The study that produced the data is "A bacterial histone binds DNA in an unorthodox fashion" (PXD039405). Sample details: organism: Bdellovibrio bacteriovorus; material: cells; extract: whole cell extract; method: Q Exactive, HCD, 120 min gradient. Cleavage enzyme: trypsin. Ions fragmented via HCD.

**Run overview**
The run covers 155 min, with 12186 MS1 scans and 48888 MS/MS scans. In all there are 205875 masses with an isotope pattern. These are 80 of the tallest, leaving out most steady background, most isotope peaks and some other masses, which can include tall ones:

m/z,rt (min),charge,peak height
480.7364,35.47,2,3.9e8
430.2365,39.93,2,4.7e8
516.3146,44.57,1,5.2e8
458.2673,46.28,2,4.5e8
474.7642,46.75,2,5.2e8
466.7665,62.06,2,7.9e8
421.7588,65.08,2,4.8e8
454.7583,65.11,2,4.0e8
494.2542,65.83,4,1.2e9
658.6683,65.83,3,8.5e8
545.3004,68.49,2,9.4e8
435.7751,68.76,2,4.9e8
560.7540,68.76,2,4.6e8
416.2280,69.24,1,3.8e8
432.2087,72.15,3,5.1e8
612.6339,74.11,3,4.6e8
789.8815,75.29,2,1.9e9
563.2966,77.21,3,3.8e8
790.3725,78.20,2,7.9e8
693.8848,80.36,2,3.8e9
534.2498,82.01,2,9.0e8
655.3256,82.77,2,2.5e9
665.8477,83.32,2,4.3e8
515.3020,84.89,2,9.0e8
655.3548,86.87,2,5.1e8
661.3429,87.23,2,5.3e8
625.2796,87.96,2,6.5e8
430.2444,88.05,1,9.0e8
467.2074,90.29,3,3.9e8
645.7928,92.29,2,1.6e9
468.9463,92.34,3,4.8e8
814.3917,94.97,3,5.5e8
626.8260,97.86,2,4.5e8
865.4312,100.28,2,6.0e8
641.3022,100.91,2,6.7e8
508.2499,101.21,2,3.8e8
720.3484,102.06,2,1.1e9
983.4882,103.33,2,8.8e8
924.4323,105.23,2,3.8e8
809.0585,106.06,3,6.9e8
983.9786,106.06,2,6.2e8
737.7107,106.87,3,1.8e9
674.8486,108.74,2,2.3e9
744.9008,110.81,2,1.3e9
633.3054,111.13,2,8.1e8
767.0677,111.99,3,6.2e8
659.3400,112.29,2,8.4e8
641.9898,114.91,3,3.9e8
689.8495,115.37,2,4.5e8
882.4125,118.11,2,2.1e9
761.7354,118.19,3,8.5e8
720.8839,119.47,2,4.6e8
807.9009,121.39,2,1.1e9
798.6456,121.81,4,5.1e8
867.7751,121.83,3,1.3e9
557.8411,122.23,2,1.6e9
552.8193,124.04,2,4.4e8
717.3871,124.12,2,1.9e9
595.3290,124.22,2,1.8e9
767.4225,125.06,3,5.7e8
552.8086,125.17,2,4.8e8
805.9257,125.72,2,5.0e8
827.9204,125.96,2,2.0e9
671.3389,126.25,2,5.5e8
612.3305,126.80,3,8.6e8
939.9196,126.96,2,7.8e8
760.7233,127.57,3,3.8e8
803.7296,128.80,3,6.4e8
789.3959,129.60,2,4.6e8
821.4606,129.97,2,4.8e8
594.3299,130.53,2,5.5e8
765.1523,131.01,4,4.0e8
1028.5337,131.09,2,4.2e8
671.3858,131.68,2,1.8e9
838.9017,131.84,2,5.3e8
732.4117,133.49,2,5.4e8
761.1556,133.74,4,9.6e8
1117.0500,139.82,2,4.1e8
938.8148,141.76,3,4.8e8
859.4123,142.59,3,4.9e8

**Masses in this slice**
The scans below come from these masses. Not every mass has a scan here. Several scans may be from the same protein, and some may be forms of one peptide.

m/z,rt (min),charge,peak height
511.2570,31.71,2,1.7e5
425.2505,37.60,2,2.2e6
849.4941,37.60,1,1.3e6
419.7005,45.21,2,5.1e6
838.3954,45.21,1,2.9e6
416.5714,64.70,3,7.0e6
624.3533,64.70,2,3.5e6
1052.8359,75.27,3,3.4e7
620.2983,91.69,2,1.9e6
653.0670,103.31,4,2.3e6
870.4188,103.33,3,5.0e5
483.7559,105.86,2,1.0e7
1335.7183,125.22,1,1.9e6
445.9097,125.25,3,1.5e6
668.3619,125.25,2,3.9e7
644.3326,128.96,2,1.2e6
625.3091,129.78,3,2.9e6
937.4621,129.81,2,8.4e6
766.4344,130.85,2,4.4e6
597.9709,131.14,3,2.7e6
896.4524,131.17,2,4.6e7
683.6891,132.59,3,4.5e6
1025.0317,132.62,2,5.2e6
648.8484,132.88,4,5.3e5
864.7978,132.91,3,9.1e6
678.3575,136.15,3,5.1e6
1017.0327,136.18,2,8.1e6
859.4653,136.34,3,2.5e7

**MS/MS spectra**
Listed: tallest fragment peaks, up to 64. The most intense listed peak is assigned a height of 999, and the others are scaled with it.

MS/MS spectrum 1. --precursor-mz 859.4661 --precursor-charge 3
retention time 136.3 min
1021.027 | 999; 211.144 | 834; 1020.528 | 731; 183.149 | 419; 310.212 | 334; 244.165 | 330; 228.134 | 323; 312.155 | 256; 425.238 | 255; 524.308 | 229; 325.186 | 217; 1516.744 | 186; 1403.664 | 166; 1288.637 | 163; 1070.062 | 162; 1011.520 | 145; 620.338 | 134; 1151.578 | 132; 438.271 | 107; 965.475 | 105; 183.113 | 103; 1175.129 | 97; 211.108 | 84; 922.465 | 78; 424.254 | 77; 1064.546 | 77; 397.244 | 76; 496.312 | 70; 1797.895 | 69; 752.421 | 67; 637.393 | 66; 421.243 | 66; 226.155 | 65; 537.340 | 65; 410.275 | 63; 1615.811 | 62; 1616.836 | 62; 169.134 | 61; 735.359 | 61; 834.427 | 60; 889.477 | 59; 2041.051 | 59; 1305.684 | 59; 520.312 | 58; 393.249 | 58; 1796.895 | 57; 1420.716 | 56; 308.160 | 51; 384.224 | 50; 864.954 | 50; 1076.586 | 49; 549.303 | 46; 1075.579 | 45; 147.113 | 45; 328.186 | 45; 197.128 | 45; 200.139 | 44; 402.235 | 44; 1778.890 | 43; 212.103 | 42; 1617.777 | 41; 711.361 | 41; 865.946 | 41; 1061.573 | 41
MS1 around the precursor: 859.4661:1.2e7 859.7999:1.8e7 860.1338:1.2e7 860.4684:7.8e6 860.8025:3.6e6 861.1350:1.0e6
Proposed sequence: INPLVPVDLVIDHSVMVDAFGTPK
Confidence in the match: near certain
Protein: Aconitate hydratase (acnA, Q6MIH9)
Peak annotations: {"y1": 147.113, "int. VP-CO": 169.134, "int. PL-CO": 183.149, "int. VP": 197.128, "a2": 200.139, "b2-NH3": 211.108, "int. PL": 211.144, "int. NP": 212.103, "y2-H2O": 226.155, "b2": 228.134, "y2": 244.165, "b3-NH3": 308.160, "int. PLV": 310.212, "int. PVD": 312.155, "b3": 325.186, "y3-NH3": 328.186, "y4-H2O": 384.224, "y4": 402.235, "a4": 410.275, "b4-NH3": 421.243, "int. NPLV": 424.254, "int. PVDL": 425.238, "b4": 438.271, "b5-NH3": 520.312, "int. PVDLV": 524.308, "b5": 537.340, "y5": 549.303, "y6": 620.338, "int. PVDLVI": 637.393, "y8": 834.427, "y16^2": 864.954, "y17^2": 922.465, "y9": 965.475, "y19-H2O^2": 1011.520, "y19^2": 1020.528, "y19^2 13C": 1021.027, "y10": 1064.546, "y20^2": 1070.062, "y11": 1151.578, "y22^2": 1175.129, "y12": 1288.637, "y13": 1403.664, "y14": 1516.744, "y15": 1615.811}

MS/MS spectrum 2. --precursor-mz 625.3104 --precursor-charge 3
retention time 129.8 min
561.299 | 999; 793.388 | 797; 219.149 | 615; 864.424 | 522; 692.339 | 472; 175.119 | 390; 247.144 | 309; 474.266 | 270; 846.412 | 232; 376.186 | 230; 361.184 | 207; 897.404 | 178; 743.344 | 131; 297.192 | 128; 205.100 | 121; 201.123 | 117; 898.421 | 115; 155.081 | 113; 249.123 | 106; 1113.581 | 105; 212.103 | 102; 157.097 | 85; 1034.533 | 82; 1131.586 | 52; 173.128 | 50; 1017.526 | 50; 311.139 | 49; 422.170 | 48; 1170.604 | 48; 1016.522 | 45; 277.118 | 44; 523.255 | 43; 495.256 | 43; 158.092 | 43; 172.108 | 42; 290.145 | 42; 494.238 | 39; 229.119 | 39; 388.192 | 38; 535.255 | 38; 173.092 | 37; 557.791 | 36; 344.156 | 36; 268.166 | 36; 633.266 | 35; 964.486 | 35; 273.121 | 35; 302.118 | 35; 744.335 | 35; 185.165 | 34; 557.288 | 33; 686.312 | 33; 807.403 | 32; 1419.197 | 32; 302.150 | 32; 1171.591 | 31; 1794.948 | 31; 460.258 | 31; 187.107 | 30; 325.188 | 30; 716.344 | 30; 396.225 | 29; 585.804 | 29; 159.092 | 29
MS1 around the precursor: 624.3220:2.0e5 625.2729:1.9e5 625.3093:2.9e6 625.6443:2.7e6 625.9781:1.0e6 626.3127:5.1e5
Proposed sequence: FVEFYGPGLATMSLADR
Confidence in the match: near certain
Protein: Aconitate hydratase (acnA, Q6MIH9)
Peak annotations: {"int. GP": 155.081, "y1-NH3": 158.092, "int. AT": 173.092, "int. SL-CO": 173.128, "y1": 175.119, "int. SL": 201.123, "int. GPG": 212.103, "a2": 219.149, "int. VE": 229.119, "b2": 247.144, "int. EF-CO": 249.123, "int. PGL": 268.166, "y2-NH3": 273.121, "int. EF": 277.118, "y2": 290.145, "int. FY": 311.139, "int. GPGL": 325.188, "y3-NH3": 344.156, "y3": 361.184, "b3": 376.186, "y7-H2O^2": 388.192, "y4": 474.266, "b4": 523.255, "y11-H2O^2": 557.288, "y11-H2O^2 13C": 557.791, "y5": 561.299, "y12-H2O^2": 585.804, "b5": 686.312, "y6": 692.339, "b6": 743.344, "y7": 793.388, "y8-H2O": 846.412, "y8": 864.424, "b8": 897.404, "y10-H2O": 1016.522, "y10-H2O 13C": 1017.526, "y10": 1034.533, "y11-H2O": 1113.581, "y11": 1131.586, "y12-H2O": 1170.604}

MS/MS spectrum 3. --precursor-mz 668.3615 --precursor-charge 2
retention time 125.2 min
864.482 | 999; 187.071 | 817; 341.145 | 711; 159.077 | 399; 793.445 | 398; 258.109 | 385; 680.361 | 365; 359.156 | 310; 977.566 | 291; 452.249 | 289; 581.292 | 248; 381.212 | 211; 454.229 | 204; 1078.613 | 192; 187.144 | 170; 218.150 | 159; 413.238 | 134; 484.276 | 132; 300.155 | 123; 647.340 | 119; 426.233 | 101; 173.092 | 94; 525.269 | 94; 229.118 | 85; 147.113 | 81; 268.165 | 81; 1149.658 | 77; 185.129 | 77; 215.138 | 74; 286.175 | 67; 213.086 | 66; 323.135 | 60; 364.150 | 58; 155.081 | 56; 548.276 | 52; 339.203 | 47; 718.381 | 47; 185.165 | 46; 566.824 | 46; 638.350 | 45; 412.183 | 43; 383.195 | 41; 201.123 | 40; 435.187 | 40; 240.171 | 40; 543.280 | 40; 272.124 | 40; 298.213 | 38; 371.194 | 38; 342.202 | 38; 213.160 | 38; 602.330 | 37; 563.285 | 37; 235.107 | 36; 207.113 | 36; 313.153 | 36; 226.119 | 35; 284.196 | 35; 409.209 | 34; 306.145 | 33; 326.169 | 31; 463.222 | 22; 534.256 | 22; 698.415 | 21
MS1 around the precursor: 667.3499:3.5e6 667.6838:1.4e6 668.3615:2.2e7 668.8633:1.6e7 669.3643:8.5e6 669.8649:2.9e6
Proposed sequence: DAATIALVEAYAK
Confidence in the match: near certain
Protein: Aconitate hydratase (acnA, Q6MIH9)
Peak annotations: {"y1": 147.113, "int. AT-H2O": 155.081, "a2": 159.077, "int. AT": 173.092, "int. IA": 185.129, "int. LV-CO": 185.165, "b2": 187.071, "int. TI-CO": 187.144, "y2-NH3": 201.123, "int. AY-CO": 207.113, "int. LV": 213.160, "int. TI": 215.138, "y2": 218.150, "int. VE": 229.118, "int. AY": 235.107, "b3": 258.109, "int. ATI-H2O": 268.165, "int. ALV": 284.196, "int. ATI": 286.175, "int. IAL": 298.213, "int. VEA": 300.155, "int. AYA": 306.145, "b4-H2O": 341.145, "int. LVE": 342.202, "b4": 359.156, "int. EAY": 364.150, "y3": 381.212, "int. ALVE": 413.238, "int. EAYA": 435.187, "y4": 452.249, "b5-H2O": 454.229, "b6-H2O": 525.269, "b6": 543.280, "y5-H2O": 563.285, "y5": 581.292, "y12-NH3^2": 602.330, "b7-H2O": 638.350, "y6": 680.361, "y7": 793.445, "y8": 864.482, "y9": 977.566, "y10": 1078.613, "y11": 1149.658}

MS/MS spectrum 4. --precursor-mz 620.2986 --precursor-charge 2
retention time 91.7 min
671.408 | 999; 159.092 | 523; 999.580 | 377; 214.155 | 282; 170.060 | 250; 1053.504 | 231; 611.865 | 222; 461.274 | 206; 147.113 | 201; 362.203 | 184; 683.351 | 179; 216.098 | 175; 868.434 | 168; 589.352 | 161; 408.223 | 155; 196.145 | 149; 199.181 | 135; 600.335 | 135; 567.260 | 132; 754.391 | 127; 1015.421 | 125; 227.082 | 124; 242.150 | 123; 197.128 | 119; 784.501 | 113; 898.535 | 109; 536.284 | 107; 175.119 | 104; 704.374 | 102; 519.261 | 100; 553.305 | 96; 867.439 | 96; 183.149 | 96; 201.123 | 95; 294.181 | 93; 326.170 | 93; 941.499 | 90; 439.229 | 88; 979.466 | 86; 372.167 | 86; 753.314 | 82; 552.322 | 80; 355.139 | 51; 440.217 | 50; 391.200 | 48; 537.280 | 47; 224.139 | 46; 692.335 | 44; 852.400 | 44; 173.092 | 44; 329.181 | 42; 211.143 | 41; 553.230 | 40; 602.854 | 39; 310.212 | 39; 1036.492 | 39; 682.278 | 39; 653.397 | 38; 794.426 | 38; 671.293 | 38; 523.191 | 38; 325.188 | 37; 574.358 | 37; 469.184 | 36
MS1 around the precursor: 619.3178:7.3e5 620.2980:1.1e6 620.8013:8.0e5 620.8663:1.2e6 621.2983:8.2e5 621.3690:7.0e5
Proposed sequence: WGQNAFQNFK
Confidence in the match: near certain
Protein: Aconitate hydratase (acnA, Q6MIH9)
Peak annotations: {"y1": 147.113, "imm W": 159.092, "y2": 294.181, "b3-NH3": 355.139, "b3": 372.167, "y3-NH3": 391.200, "y3": 408.223, "b4-NH3": 469.184, "y4-NH3": 519.261, "y4": 536.284, "y5": 683.351, "y6": 754.391, "y7": 868.434, "y8-NH3": 979.466, "y9-NH3": 1036.492, "y9": 1053.504}
Probably co-isolated: QITNIPIVGGTK, 2+, precursor 620.87. Ions: b2 242.150, y4 362.203, y5 461.274, y6 574.358, y7 671.408, y9 898.535, y10 999.580

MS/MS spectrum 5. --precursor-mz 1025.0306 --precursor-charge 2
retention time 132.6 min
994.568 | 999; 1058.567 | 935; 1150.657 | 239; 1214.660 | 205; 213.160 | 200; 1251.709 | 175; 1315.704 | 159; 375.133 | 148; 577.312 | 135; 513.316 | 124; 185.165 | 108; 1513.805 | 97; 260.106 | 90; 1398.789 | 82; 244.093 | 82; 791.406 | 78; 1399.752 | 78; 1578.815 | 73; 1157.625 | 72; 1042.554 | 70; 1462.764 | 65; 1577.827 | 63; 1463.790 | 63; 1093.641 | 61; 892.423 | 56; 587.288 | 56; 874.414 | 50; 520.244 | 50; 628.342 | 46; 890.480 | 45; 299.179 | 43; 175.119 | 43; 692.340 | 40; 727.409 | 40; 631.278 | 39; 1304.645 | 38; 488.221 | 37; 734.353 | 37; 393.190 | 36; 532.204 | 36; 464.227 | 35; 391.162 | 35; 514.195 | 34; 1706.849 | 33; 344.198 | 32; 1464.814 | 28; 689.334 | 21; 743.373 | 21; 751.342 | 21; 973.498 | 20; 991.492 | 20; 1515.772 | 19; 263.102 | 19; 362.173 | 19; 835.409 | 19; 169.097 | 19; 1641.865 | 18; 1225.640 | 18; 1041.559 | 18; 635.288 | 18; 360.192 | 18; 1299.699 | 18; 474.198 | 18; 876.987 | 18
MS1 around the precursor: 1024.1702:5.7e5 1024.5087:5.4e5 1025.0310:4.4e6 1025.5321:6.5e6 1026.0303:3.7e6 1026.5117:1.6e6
Proposed sequence: VLMQDFTGVPAVVDLAAM(ox)R
Confidence in the match: near certain
Protein: Aconitate hydratase (acnA, Q6MIH9)
Peak annotations: {"int. PA": 169.097, "y1": 175.119, "a2": 185.165, "b2": 213.160, "int. QD": 244.093, "int. MQ": 260.106, "int. DF": 263.102, "b3": 344.198, "int. MQD": 375.133, "int. QDF": 391.162, "y3": 393.190, "y4": 464.227, "int. LMQD": 488.221, "y5-CH4SO": 513.316, "y5": 577.312, "b5": 587.288, "y6-CH4SO": 628.342, "y6": 692.340, "y7-CH4SO": 727.409, "b6": 734.353, "y7": 791.406, "b7": 835.409, "b8-H2O": 874.414, "y8": 890.480, "b8": 892.423, "b9": 991.492, "y10-CH4SO": 994.568, "y10": 1058.567, "y11-CH4SO": 1093.641, "y12-CH4SO": 1150.657, "y11": 1157.625, "y12": 1214.660, "y13-CH4SO": 1251.709, "y13": 1315.704, "y14": 1462.764, "y15-CH4SO": 1513.805, "y16-CH4SO": 1641.865}

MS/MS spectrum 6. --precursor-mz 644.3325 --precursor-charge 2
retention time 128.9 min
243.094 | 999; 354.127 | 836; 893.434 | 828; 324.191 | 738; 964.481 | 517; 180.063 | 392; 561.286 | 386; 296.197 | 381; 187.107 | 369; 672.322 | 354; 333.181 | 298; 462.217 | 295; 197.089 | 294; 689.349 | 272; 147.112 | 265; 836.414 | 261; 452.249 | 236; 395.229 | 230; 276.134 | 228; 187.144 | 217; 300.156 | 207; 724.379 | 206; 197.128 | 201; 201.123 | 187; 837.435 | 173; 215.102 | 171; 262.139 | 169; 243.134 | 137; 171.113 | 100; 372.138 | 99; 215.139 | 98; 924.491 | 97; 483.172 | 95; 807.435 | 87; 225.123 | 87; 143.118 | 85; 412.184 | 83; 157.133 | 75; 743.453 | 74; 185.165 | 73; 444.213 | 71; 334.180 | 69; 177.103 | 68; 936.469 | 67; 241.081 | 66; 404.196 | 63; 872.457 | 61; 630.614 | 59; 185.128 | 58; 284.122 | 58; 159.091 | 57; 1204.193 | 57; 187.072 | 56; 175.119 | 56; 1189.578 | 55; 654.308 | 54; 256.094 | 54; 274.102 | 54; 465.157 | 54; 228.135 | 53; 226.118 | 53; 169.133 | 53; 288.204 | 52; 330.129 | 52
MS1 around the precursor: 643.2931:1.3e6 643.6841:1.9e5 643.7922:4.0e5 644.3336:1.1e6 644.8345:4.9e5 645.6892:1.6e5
Proposed sequence: (pyro)-QLVAGFQVEADK
Confidence in the match: near certain
Protein: Aconitate hydratase (acnA, Q6MIH9)
Peak annotations: {"int. VA-CO": 143.118, "y1": 147.112, "int. VA": 171.113, "int. AD": 187.072, "a2": 197.128, "b2": 225.123, "int. QV": 228.135, "y2": 262.139, "int. FQ": 276.134, "a3": 296.197, "int. VEA": 300.156, "b3": 324.191, "b4": 395.229, "y4-H2O": 444.213, "b5": 452.249, "y4": 462.217, "y5": 561.286, "y6-NH3": 672.322, "y6": 689.349, "y7": 836.414, "y8": 893.434, "y9": 964.481}

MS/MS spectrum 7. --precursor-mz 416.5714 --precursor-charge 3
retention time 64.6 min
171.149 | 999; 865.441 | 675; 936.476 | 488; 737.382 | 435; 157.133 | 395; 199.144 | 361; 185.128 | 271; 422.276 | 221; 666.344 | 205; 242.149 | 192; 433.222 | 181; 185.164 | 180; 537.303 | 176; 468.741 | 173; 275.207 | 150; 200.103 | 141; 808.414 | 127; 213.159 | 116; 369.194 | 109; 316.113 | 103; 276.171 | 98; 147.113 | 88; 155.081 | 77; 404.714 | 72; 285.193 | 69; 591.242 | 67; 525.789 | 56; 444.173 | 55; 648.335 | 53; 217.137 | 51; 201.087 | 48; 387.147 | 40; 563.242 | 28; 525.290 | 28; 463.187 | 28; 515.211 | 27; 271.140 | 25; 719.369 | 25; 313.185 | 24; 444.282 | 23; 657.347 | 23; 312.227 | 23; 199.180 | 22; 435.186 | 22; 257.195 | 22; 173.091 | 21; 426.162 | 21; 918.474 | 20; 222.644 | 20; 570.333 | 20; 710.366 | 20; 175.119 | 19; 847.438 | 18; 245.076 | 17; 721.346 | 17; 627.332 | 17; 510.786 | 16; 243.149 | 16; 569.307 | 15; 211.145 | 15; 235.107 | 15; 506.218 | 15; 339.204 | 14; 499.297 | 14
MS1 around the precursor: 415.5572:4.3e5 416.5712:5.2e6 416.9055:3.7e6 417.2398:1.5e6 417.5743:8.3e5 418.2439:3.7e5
Proposed sequence: VVLAGAAEDFKK
Confidence in the match: near certain
Protein: Aconitate hydratase (acnA, Q6MIH9)
Peak annotations: {"y1": 147.113, "int. LA-CO": 157.133, "a2": 171.149, "int. AE-CO": 173.091, "int. LA": 185.128, "int. VL-CO": 185.164, "b2": 199.144, "int. AGA": 200.103, "int. AE": 201.087, "int. VL": 213.159, "int. LAG": 242.149, "int. ED": 245.076, "y2-H2O": 257.195, "int. AGAA": 271.140, "y2": 275.207, "int. FK": 276.171, "b3": 312.227, "int. LAGA": 313.185, "int. AED": 316.113, "y6^2": 369.194, "int. AAED": 387.147, "y7^2": 404.714, "y3": 422.276, "y8^2": 433.222, "y9^2": 468.741, "y4": 537.303, "y5-H2O": 648.335, "y5": 666.344, "y6-H2O": 719.369, "y6": 737.382, "y7": 808.414, "y8": 865.441, "y9-H2O": 918.474, "y9": 936.476}

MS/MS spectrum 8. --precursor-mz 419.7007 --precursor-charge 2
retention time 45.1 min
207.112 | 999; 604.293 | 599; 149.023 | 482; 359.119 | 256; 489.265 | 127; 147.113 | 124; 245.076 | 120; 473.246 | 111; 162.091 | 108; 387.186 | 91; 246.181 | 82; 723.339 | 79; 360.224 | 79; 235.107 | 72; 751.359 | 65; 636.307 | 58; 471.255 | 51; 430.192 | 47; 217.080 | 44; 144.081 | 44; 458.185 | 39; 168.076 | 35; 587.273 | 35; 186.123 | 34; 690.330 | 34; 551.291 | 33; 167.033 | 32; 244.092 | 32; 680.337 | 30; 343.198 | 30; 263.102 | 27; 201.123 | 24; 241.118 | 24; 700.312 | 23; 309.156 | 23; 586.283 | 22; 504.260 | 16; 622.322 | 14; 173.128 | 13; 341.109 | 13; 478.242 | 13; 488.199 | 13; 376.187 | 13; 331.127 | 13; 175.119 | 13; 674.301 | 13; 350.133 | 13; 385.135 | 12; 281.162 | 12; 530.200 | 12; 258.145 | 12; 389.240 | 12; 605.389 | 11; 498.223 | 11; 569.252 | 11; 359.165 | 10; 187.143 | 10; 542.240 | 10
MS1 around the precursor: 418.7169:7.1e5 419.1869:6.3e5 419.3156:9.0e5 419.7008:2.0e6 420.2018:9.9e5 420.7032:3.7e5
Proposed sequence: SFDENVK
Confidence in the match: near certain
Protein: Aconitate hydratase (acnA, Q6MIH9)
Peak annotations: {"y1": 147.113, "a2": 207.112, "int. DE-CO": 217.080, "b2": 235.107, "int. EN": 244.092, "int. DE": 245.076, "y2": 246.181, "int. FD": 263.102, "int. DEN-H2O": 341.109, "y3-NH3": 343.198, "b3": 350.133, "int. DEN": 359.119, "y3": 360.224, "y6^2": 376.187, "int. DENV": 458.185, "y4-H2O": 471.255, "y4": 489.265, "y5-H2O": 586.283, "y5-NH3": 587.273, "y5": 604.293, "y6": 751.359}

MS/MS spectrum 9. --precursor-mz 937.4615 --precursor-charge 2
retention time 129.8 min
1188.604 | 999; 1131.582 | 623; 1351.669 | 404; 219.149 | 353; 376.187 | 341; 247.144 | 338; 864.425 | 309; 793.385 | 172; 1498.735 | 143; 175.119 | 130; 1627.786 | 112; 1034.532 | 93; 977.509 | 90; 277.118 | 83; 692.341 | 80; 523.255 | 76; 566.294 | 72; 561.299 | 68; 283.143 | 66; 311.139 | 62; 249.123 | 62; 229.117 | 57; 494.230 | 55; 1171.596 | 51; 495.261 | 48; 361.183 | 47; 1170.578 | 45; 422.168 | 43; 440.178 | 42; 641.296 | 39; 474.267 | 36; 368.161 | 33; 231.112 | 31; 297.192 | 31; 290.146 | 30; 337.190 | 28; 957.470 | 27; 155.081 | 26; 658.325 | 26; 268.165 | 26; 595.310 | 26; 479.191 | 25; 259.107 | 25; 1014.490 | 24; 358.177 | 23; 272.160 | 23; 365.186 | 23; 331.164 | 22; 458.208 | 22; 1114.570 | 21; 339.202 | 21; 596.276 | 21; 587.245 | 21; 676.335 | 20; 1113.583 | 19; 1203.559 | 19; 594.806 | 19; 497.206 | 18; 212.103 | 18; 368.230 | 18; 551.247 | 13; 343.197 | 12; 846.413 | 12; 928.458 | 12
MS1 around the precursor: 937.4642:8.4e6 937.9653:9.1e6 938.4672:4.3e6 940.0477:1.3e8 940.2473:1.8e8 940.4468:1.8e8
Same neutral mass as scan 2, in a different charge state and at about the same time. Shared peaks include scan 2's y3, y4, y5, y6, y7, y8, y10 and y11.
Proposed sequence: FVEFYGPGLATMSLADR
Confidence in the match: near certain
Protein: Aconitate hydratase (acnA, Q6MIH9)
Peak annotations: {"int. GP": 155.081, "y1": 175.119, "int. GPG": 212.103, "a2": 219.149, "int. VE": 229.117, "b2": 247.144, "int. EF-CO": 249.123, "int. EF-H2O": 259.107, "int. PGL": 268.165, "int. SLA": 272.160, "int. EF": 277.118, "int. FY-CO": 283.143, "y2": 290.146, "int. FY": 311.139, "int. PGLA": 339.202, "int. GLAT": 343.197, "b3-H2O": 358.177, "y3": 361.183, "int. FYG": 368.161, "b3": 376.187, "int. EFY-H2O": 422.168, "int. EFY": 440.178, "y4": 474.267, "a4": 495.261, "int. EFYG": 497.206, "b4": 523.255, "y5": 561.299, "y11^2": 566.294, "y12^2": 594.806, "y12^2 13C": 595.310, "y13^2": 676.335, "y6": 692.341, "y7": 793.385, "y8-H2O": 846.413, "y8": 864.425, "precursor-H2O^2": 928.458, "y9": 977.509, "y10": 1034.532, "y11": 1131.582, "y12": 1188.604, "y13": 1351.669, "y14": 1498.735, "y15": 1627.786}

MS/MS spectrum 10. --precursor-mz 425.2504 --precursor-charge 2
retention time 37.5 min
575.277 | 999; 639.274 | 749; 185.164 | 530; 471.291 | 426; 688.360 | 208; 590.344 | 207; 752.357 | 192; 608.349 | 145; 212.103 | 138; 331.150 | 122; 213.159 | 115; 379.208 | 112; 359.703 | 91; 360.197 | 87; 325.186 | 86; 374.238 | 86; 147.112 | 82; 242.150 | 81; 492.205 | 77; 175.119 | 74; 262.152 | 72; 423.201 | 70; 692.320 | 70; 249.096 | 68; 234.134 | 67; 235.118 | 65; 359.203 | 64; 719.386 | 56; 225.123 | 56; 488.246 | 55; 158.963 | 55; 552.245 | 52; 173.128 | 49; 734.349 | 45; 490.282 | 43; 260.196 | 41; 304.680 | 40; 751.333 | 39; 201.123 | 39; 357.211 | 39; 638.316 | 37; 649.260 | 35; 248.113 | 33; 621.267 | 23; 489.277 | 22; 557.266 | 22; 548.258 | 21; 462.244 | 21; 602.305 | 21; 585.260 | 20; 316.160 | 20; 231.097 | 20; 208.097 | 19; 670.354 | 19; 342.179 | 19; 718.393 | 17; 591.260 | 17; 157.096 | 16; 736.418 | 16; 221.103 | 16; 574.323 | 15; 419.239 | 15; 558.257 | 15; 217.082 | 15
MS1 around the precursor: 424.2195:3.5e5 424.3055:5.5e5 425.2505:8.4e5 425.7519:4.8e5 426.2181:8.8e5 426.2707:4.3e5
Proposed sequence: IQHPNIK
Confidence in the match: near certain
Protein: Aconitate hydratase (acnA, Q6MIH9)
Peak annotations: {"y1": 147.112, "b2-NH3": 225.123, "b2": 242.150, "y2": 260.196, "y5^2": 304.680, "int. PNI": 325.186, "y3-NH3": 357.211, "y6-NH3^2": 360.197, "y3": 374.238, "b3": 379.208, "int. HPNI": 462.244, "y4": 471.291, "y5": 608.349, "y6-NH3": 719.386}

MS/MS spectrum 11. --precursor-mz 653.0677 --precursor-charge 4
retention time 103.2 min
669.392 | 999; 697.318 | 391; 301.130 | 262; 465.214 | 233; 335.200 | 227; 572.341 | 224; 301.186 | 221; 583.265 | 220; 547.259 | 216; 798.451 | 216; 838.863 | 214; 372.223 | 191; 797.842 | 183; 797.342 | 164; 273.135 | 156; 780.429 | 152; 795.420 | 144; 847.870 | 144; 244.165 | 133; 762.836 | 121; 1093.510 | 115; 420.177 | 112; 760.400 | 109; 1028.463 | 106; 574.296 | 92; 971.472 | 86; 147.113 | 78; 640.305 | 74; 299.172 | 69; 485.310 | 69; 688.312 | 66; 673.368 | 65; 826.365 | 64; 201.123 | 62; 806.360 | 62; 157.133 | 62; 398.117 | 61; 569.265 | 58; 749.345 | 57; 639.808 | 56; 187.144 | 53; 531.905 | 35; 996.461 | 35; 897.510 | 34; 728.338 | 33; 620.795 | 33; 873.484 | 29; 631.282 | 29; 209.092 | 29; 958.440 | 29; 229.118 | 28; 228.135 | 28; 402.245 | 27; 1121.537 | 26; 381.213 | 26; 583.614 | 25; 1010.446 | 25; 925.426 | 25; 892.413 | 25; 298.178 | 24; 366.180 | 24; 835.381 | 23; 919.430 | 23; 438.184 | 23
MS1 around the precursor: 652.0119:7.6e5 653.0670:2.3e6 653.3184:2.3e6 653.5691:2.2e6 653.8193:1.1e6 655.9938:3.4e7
Proposed sequence: HYHFNDTLHLDMSTVEPSLAGPK
Confidence in the match: near certain
Protein: Aconitate hydratase (acnA, Q6MIH9)
Peak annotations: {"y1": 147.113, "int. TV": 201.123, "int. LD": 229.118, "y2": 244.165, "a2": 273.135, "int. PSL": 298.178, "b2": 301.130, "y3": 301.186, "y7^2": 335.200, "int. HLD": 366.180, "y4": 372.223, "b3-H2O": 420.177, "b3": 438.184, "b11^3": 465.214, "y5": 485.310, "y6": 572.341, "b9^2": 583.265, "b10-NH3^2": 631.282, "b10^2": 639.808, "b10^2 13C": 640.305, "y7": 669.392, "b11-H2O^2": 688.312, "b11^2": 697.318, "b12^2": 762.836, "y8-H2O": 780.429, "b13-H2O^2": 797.342, "b13-NH3^2": 797.842, "y8": 798.451, "b13^2": 806.360, "b14-H2O^2": 847.870, "y9": 897.510, "b8-H2O": 1010.446, "b8": 1028.463}

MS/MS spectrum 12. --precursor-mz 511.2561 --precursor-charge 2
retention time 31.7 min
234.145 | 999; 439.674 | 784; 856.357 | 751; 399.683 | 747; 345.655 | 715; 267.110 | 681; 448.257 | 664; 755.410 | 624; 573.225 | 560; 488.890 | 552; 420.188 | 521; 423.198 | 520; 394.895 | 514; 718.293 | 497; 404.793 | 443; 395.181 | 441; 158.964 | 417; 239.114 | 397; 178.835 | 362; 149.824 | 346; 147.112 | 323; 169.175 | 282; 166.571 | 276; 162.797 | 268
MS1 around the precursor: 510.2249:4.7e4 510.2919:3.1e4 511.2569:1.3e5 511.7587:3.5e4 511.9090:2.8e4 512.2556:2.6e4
Proposed sequence: HEDGLHVSK
Confidence in the match: very likely
Protein: Aconitate hydratase (acnA, Q6MIH9)
Peak annotations: {"y1": 147.112, "y2": 234.145, "a2": 239.114, "b2": 267.110, "int. DGLH": 423.198, "y7": 755.410}

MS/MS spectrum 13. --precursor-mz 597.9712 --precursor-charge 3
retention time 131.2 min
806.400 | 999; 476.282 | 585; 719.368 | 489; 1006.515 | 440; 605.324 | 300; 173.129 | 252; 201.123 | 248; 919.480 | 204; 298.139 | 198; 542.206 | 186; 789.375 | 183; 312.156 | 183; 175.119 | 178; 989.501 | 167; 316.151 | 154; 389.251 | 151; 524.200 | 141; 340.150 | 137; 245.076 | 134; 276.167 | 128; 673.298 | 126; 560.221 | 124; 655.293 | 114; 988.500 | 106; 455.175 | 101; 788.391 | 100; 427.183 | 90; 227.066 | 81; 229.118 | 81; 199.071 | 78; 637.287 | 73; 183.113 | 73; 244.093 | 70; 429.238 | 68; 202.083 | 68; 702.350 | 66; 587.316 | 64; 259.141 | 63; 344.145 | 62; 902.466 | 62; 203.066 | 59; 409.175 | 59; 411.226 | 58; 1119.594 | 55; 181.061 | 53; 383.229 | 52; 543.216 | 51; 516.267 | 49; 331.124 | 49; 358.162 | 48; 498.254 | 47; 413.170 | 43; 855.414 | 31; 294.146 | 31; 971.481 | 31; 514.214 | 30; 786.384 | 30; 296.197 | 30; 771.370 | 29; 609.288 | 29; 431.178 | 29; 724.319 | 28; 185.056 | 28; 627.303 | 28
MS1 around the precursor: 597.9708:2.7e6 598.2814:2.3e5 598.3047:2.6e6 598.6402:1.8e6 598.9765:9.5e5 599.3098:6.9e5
Proposed sequence: EDIDSLLSLSNESLTR
Confidence in the match: near certain
Protein: Aconitate hydratase (acnA, Q6MIH9)
Peak annotations: {"int. SL-CO": 173.129, "y1": 175.119, "int. SL-H2O": 183.113, "int. DS-H2O": 185.056, "int. SL": 201.123, "int. SN": 202.083, "int. DS": 203.066, "b2-H2O": 227.066, "int. DI": 229.118, "int. NE": 244.093, "b2": 245.076, "y2-NH3": 259.141, "y2": 276.167, "int. IDS-H2O": 298.139, "int. IDS": 316.151, "int. SNE": 331.124, "b3-H2O": 340.150, "int. DID": 344.145, "b3": 358.162, "y3": 389.251, "int. IDSL": 429.238, "int. DIDS": 431.178, "b4-H2O": 455.175, "y4": 476.282, "b5-H2O": 542.206, "b5": 560.221, "y5-H2O": 587.316, "y5": 605.324, "b6-H2O": 655.293, "b6": 673.298, "y6-NH3": 702.350, "y6": 719.368, "b7": 786.384, "y7-H2O": 788.391, "y7-NH3": 789.375, "y7": 806.400, "b8-H2O": 855.414, "y8-NH3": 902.466, "y8": 919.480, "y9-H2O": 988.500, "y9-NH3": 989.501, "y9": 1006.515, "y10": 1119.594}

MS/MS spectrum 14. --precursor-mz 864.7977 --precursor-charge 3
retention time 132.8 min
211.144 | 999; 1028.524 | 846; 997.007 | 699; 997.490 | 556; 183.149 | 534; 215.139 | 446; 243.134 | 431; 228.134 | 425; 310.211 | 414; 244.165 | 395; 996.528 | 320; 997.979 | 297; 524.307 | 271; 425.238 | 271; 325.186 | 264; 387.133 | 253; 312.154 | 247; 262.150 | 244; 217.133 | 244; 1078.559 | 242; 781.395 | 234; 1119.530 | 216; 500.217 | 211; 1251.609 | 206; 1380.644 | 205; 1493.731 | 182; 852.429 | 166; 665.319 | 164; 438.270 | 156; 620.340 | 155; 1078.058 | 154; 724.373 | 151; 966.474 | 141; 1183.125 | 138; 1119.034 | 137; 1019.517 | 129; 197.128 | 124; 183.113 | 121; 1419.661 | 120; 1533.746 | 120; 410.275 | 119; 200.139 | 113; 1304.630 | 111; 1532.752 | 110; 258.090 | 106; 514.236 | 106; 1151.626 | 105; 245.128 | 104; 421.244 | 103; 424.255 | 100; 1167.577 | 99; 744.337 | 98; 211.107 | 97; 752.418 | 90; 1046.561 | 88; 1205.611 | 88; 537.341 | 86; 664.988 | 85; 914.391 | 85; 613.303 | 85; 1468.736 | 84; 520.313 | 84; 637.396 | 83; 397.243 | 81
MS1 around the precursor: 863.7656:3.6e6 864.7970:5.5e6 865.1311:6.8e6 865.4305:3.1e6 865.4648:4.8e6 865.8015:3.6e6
Compared with scan 1, this peptide measures about 15.99 Da heavier. Recurring here: that scan's b2, b3, b4, b5, y2 and y6. Moved by the same mass, divided by the ion's charge: scan 1's y11 to 1167.577, y12 to 1304.630, y13 to 1419.661, y14 to 1532.752, y19^2 to 1028.524.
Proposed sequence: INPLVPVDLVIDHSVM(ox)VDAFGTPK
Confidence in the match: very likely
Protein: Aconitate hydratase (acnA, Q6MIH9)
Peak annotations: {"a2": 200.139, "b2-NH3": 211.107, "b2": 228.134, "y2": 244.165, "int. PLV": 310.211, "int. PVD": 312.154, "b3": 325.186, "a4": 410.275, "b4-NH3": 421.244, "int. NPLV": 424.255, "int. PVDL": 425.238, "b4": 438.270, "b5-NH3": 520.313, "int. PVDLV": 524.307, "b5": 537.341, "y6": 620.340, "int. PVDLVI": 637.396, "y19-CH4SO^2": 996.528, "y19-H2O^2": 1019.517, "y19^2": 1028.524, "y20^2": 1078.058, "y20^2 13C": 1078.559, "y11": 1167.577, "y22^2": 1183.125, "y12": 1304.630, "y13": 1419.661, "y14-CH4SO": 1468.736, "y14": 1532.752, "y14 13C": 1533.746}

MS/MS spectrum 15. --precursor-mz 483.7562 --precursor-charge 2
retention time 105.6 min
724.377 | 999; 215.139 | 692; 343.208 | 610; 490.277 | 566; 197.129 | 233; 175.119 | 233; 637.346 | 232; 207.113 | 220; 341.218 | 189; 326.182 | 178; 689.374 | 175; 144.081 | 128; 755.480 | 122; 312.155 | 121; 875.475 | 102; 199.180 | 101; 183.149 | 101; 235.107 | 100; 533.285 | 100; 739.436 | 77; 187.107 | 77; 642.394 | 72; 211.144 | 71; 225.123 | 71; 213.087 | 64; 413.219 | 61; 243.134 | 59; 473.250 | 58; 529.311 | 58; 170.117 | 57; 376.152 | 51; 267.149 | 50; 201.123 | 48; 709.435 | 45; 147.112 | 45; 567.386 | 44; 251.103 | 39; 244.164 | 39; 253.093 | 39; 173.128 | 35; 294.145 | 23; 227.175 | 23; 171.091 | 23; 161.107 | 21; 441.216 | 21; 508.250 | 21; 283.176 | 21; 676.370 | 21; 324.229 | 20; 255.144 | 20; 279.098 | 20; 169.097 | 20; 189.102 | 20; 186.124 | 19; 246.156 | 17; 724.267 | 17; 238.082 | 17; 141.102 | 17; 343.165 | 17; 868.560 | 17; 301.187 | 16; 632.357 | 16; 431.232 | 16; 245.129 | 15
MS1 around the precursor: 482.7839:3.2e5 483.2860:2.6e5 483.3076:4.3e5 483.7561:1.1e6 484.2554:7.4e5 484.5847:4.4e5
Proposed sequence: EISFFPAR
Confidence in the match: near certain
Protein: Aconitate hydratase (acnA, Q6MIH9)
Peak annotations: {"int. PA-CO": 141.102, "int. PA": 169.097, "int. IS-CO": 173.128, "y1": 175.119, "int. IS": 201.123, "int. SF-CO": 207.113, "a2": 215.139, "b2-H2O": 225.123, "int. SF": 235.107, "b2": 243.134, "int. FP": 245.129, "y2": 246.156, "b3-H2O": 312.155, "y3-NH3": 326.182, "y3": 343.208, "y4-NH3": 473.250, "y4": 490.277, "y5": 637.346, "y6": 724.377}

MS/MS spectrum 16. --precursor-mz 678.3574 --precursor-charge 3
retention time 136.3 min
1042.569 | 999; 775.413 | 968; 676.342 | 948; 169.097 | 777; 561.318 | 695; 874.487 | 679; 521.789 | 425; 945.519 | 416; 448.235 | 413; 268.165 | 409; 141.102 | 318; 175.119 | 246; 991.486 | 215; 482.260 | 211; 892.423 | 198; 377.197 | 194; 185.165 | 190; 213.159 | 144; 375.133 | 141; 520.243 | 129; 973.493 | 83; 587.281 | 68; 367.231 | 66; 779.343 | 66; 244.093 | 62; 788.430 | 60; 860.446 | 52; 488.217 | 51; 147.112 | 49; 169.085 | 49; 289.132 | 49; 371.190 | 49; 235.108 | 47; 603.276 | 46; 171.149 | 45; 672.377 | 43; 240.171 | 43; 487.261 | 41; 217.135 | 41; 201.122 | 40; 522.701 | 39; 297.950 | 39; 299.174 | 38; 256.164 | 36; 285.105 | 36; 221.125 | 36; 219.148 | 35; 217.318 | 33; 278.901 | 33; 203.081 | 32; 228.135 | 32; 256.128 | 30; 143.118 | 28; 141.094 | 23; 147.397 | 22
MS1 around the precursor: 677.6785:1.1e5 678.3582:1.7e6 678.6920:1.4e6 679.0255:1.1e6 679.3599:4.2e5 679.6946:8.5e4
Against scan 5, the neutral mass is about 16.00 Da lighter. Shared peaks include scan 5's b2, b5, b8, b9 and y1. Shifted by that mass: scan 5's y3 to 377.197, y4 to 448.235, y5 to 561.318, y6 to 676.342, y7 to 775.413.
Proposed sequence: VLMQDFTGVPAVVDLAAMR
Confidence in the match: near certain
Protein: Aconitate hydratase (acnA, Q6MIH9)
Peak annotations: {"int. PA-CO": 141.102, "int. PA": 169.097, "y1": 175.119, "a2": 185.165, "b2": 213.159, "int. QD": 244.093, "int. LAA": 256.164, "int. VPA": 268.165, "y2-NH3": 289.132, "int. VPAV": 367.231, "int. DLAA": 371.190, "int. MQD": 375.133, "y3": 377.197, "y4": 448.235, "int. PAVVD": 482.260, "int. LMQD": 488.217, "y10^2": 521.789, "y5": 561.318, "b5": 587.281, "y6": 676.342, "y7": 775.413, "y8": 874.487, "b8": 892.423, "y9": 945.519, "b9-H2O": 973.493, "b9": 991.486, "y10": 1042.569}

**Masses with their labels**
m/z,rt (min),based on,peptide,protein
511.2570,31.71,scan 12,HEDGLHVSK,acnA
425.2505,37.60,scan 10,IQHPNIK,acnA
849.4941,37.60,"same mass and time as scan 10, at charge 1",IQHPNIK,acnA
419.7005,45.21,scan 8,SFDENVK,acnA
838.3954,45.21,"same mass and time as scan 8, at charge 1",SFDENVK,acnA
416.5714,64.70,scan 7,VVLAGAAEDFKK,acnA
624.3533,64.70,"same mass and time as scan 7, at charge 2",VVLAGAAEDFKK,acnA
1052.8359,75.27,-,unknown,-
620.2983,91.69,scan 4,WGQNAFQNFK,acnA
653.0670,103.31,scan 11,HYHFNDTLHLDMSTVEPSLAGPK,acnA
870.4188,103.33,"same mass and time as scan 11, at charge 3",HYHFNDTLHLDMSTVEPSLAGPK,acnA
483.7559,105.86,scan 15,EISFFPAR,acnA
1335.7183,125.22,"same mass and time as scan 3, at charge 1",DAATIALVEAYAK,acnA
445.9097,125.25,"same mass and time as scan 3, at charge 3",DAATIALVEAYAK,acnA
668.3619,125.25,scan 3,DAATIALVEAYAK,acnA
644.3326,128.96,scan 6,(pyro)-QLVAGFQVEADK,acnA
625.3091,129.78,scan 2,FVEFYGPGLATMSLADR,acnA
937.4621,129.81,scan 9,FVEFYGPGLATMSLADR,acnA
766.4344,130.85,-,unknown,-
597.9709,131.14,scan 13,EDIDSLLSLSNESLTR,acnA
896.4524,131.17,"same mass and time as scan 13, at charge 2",EDIDSLLSLSNESLTR,acnA
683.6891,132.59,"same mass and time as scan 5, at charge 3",VLMQDFTGVPAVVDLAAM(ox)R,acnA
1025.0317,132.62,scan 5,VLMQDFTGVPAVVDLAAM(ox)R,acnA
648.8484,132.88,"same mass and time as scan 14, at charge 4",INPLVPVDLVIDHSVM(ox)VDAFGTPK,acnA
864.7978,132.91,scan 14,INPLVPVDLVIDHSVM(ox)VDAFGTPK,acnA
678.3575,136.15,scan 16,VLMQDFTGVPAVVDLAAMR,acnA
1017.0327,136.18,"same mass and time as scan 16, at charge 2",VLMQDFTGVPAVVDLAAMR,acnA
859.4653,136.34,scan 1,INPLVPVDLVIDHSVMVDAFGTPK,acnA

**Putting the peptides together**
- Scans 1, 2, 3, 4, 5, 6, 7, 8, 9, 10, 11, 12, 13, 14, 15 and 16: 13 peptides of Aconitate hydratase (acnA, Q6MIH9). These scans cover residues 30-36, 52-103, 116-146, 161-170, 283-299, 332-344, 357-379 and 385-408 of its 894 residues.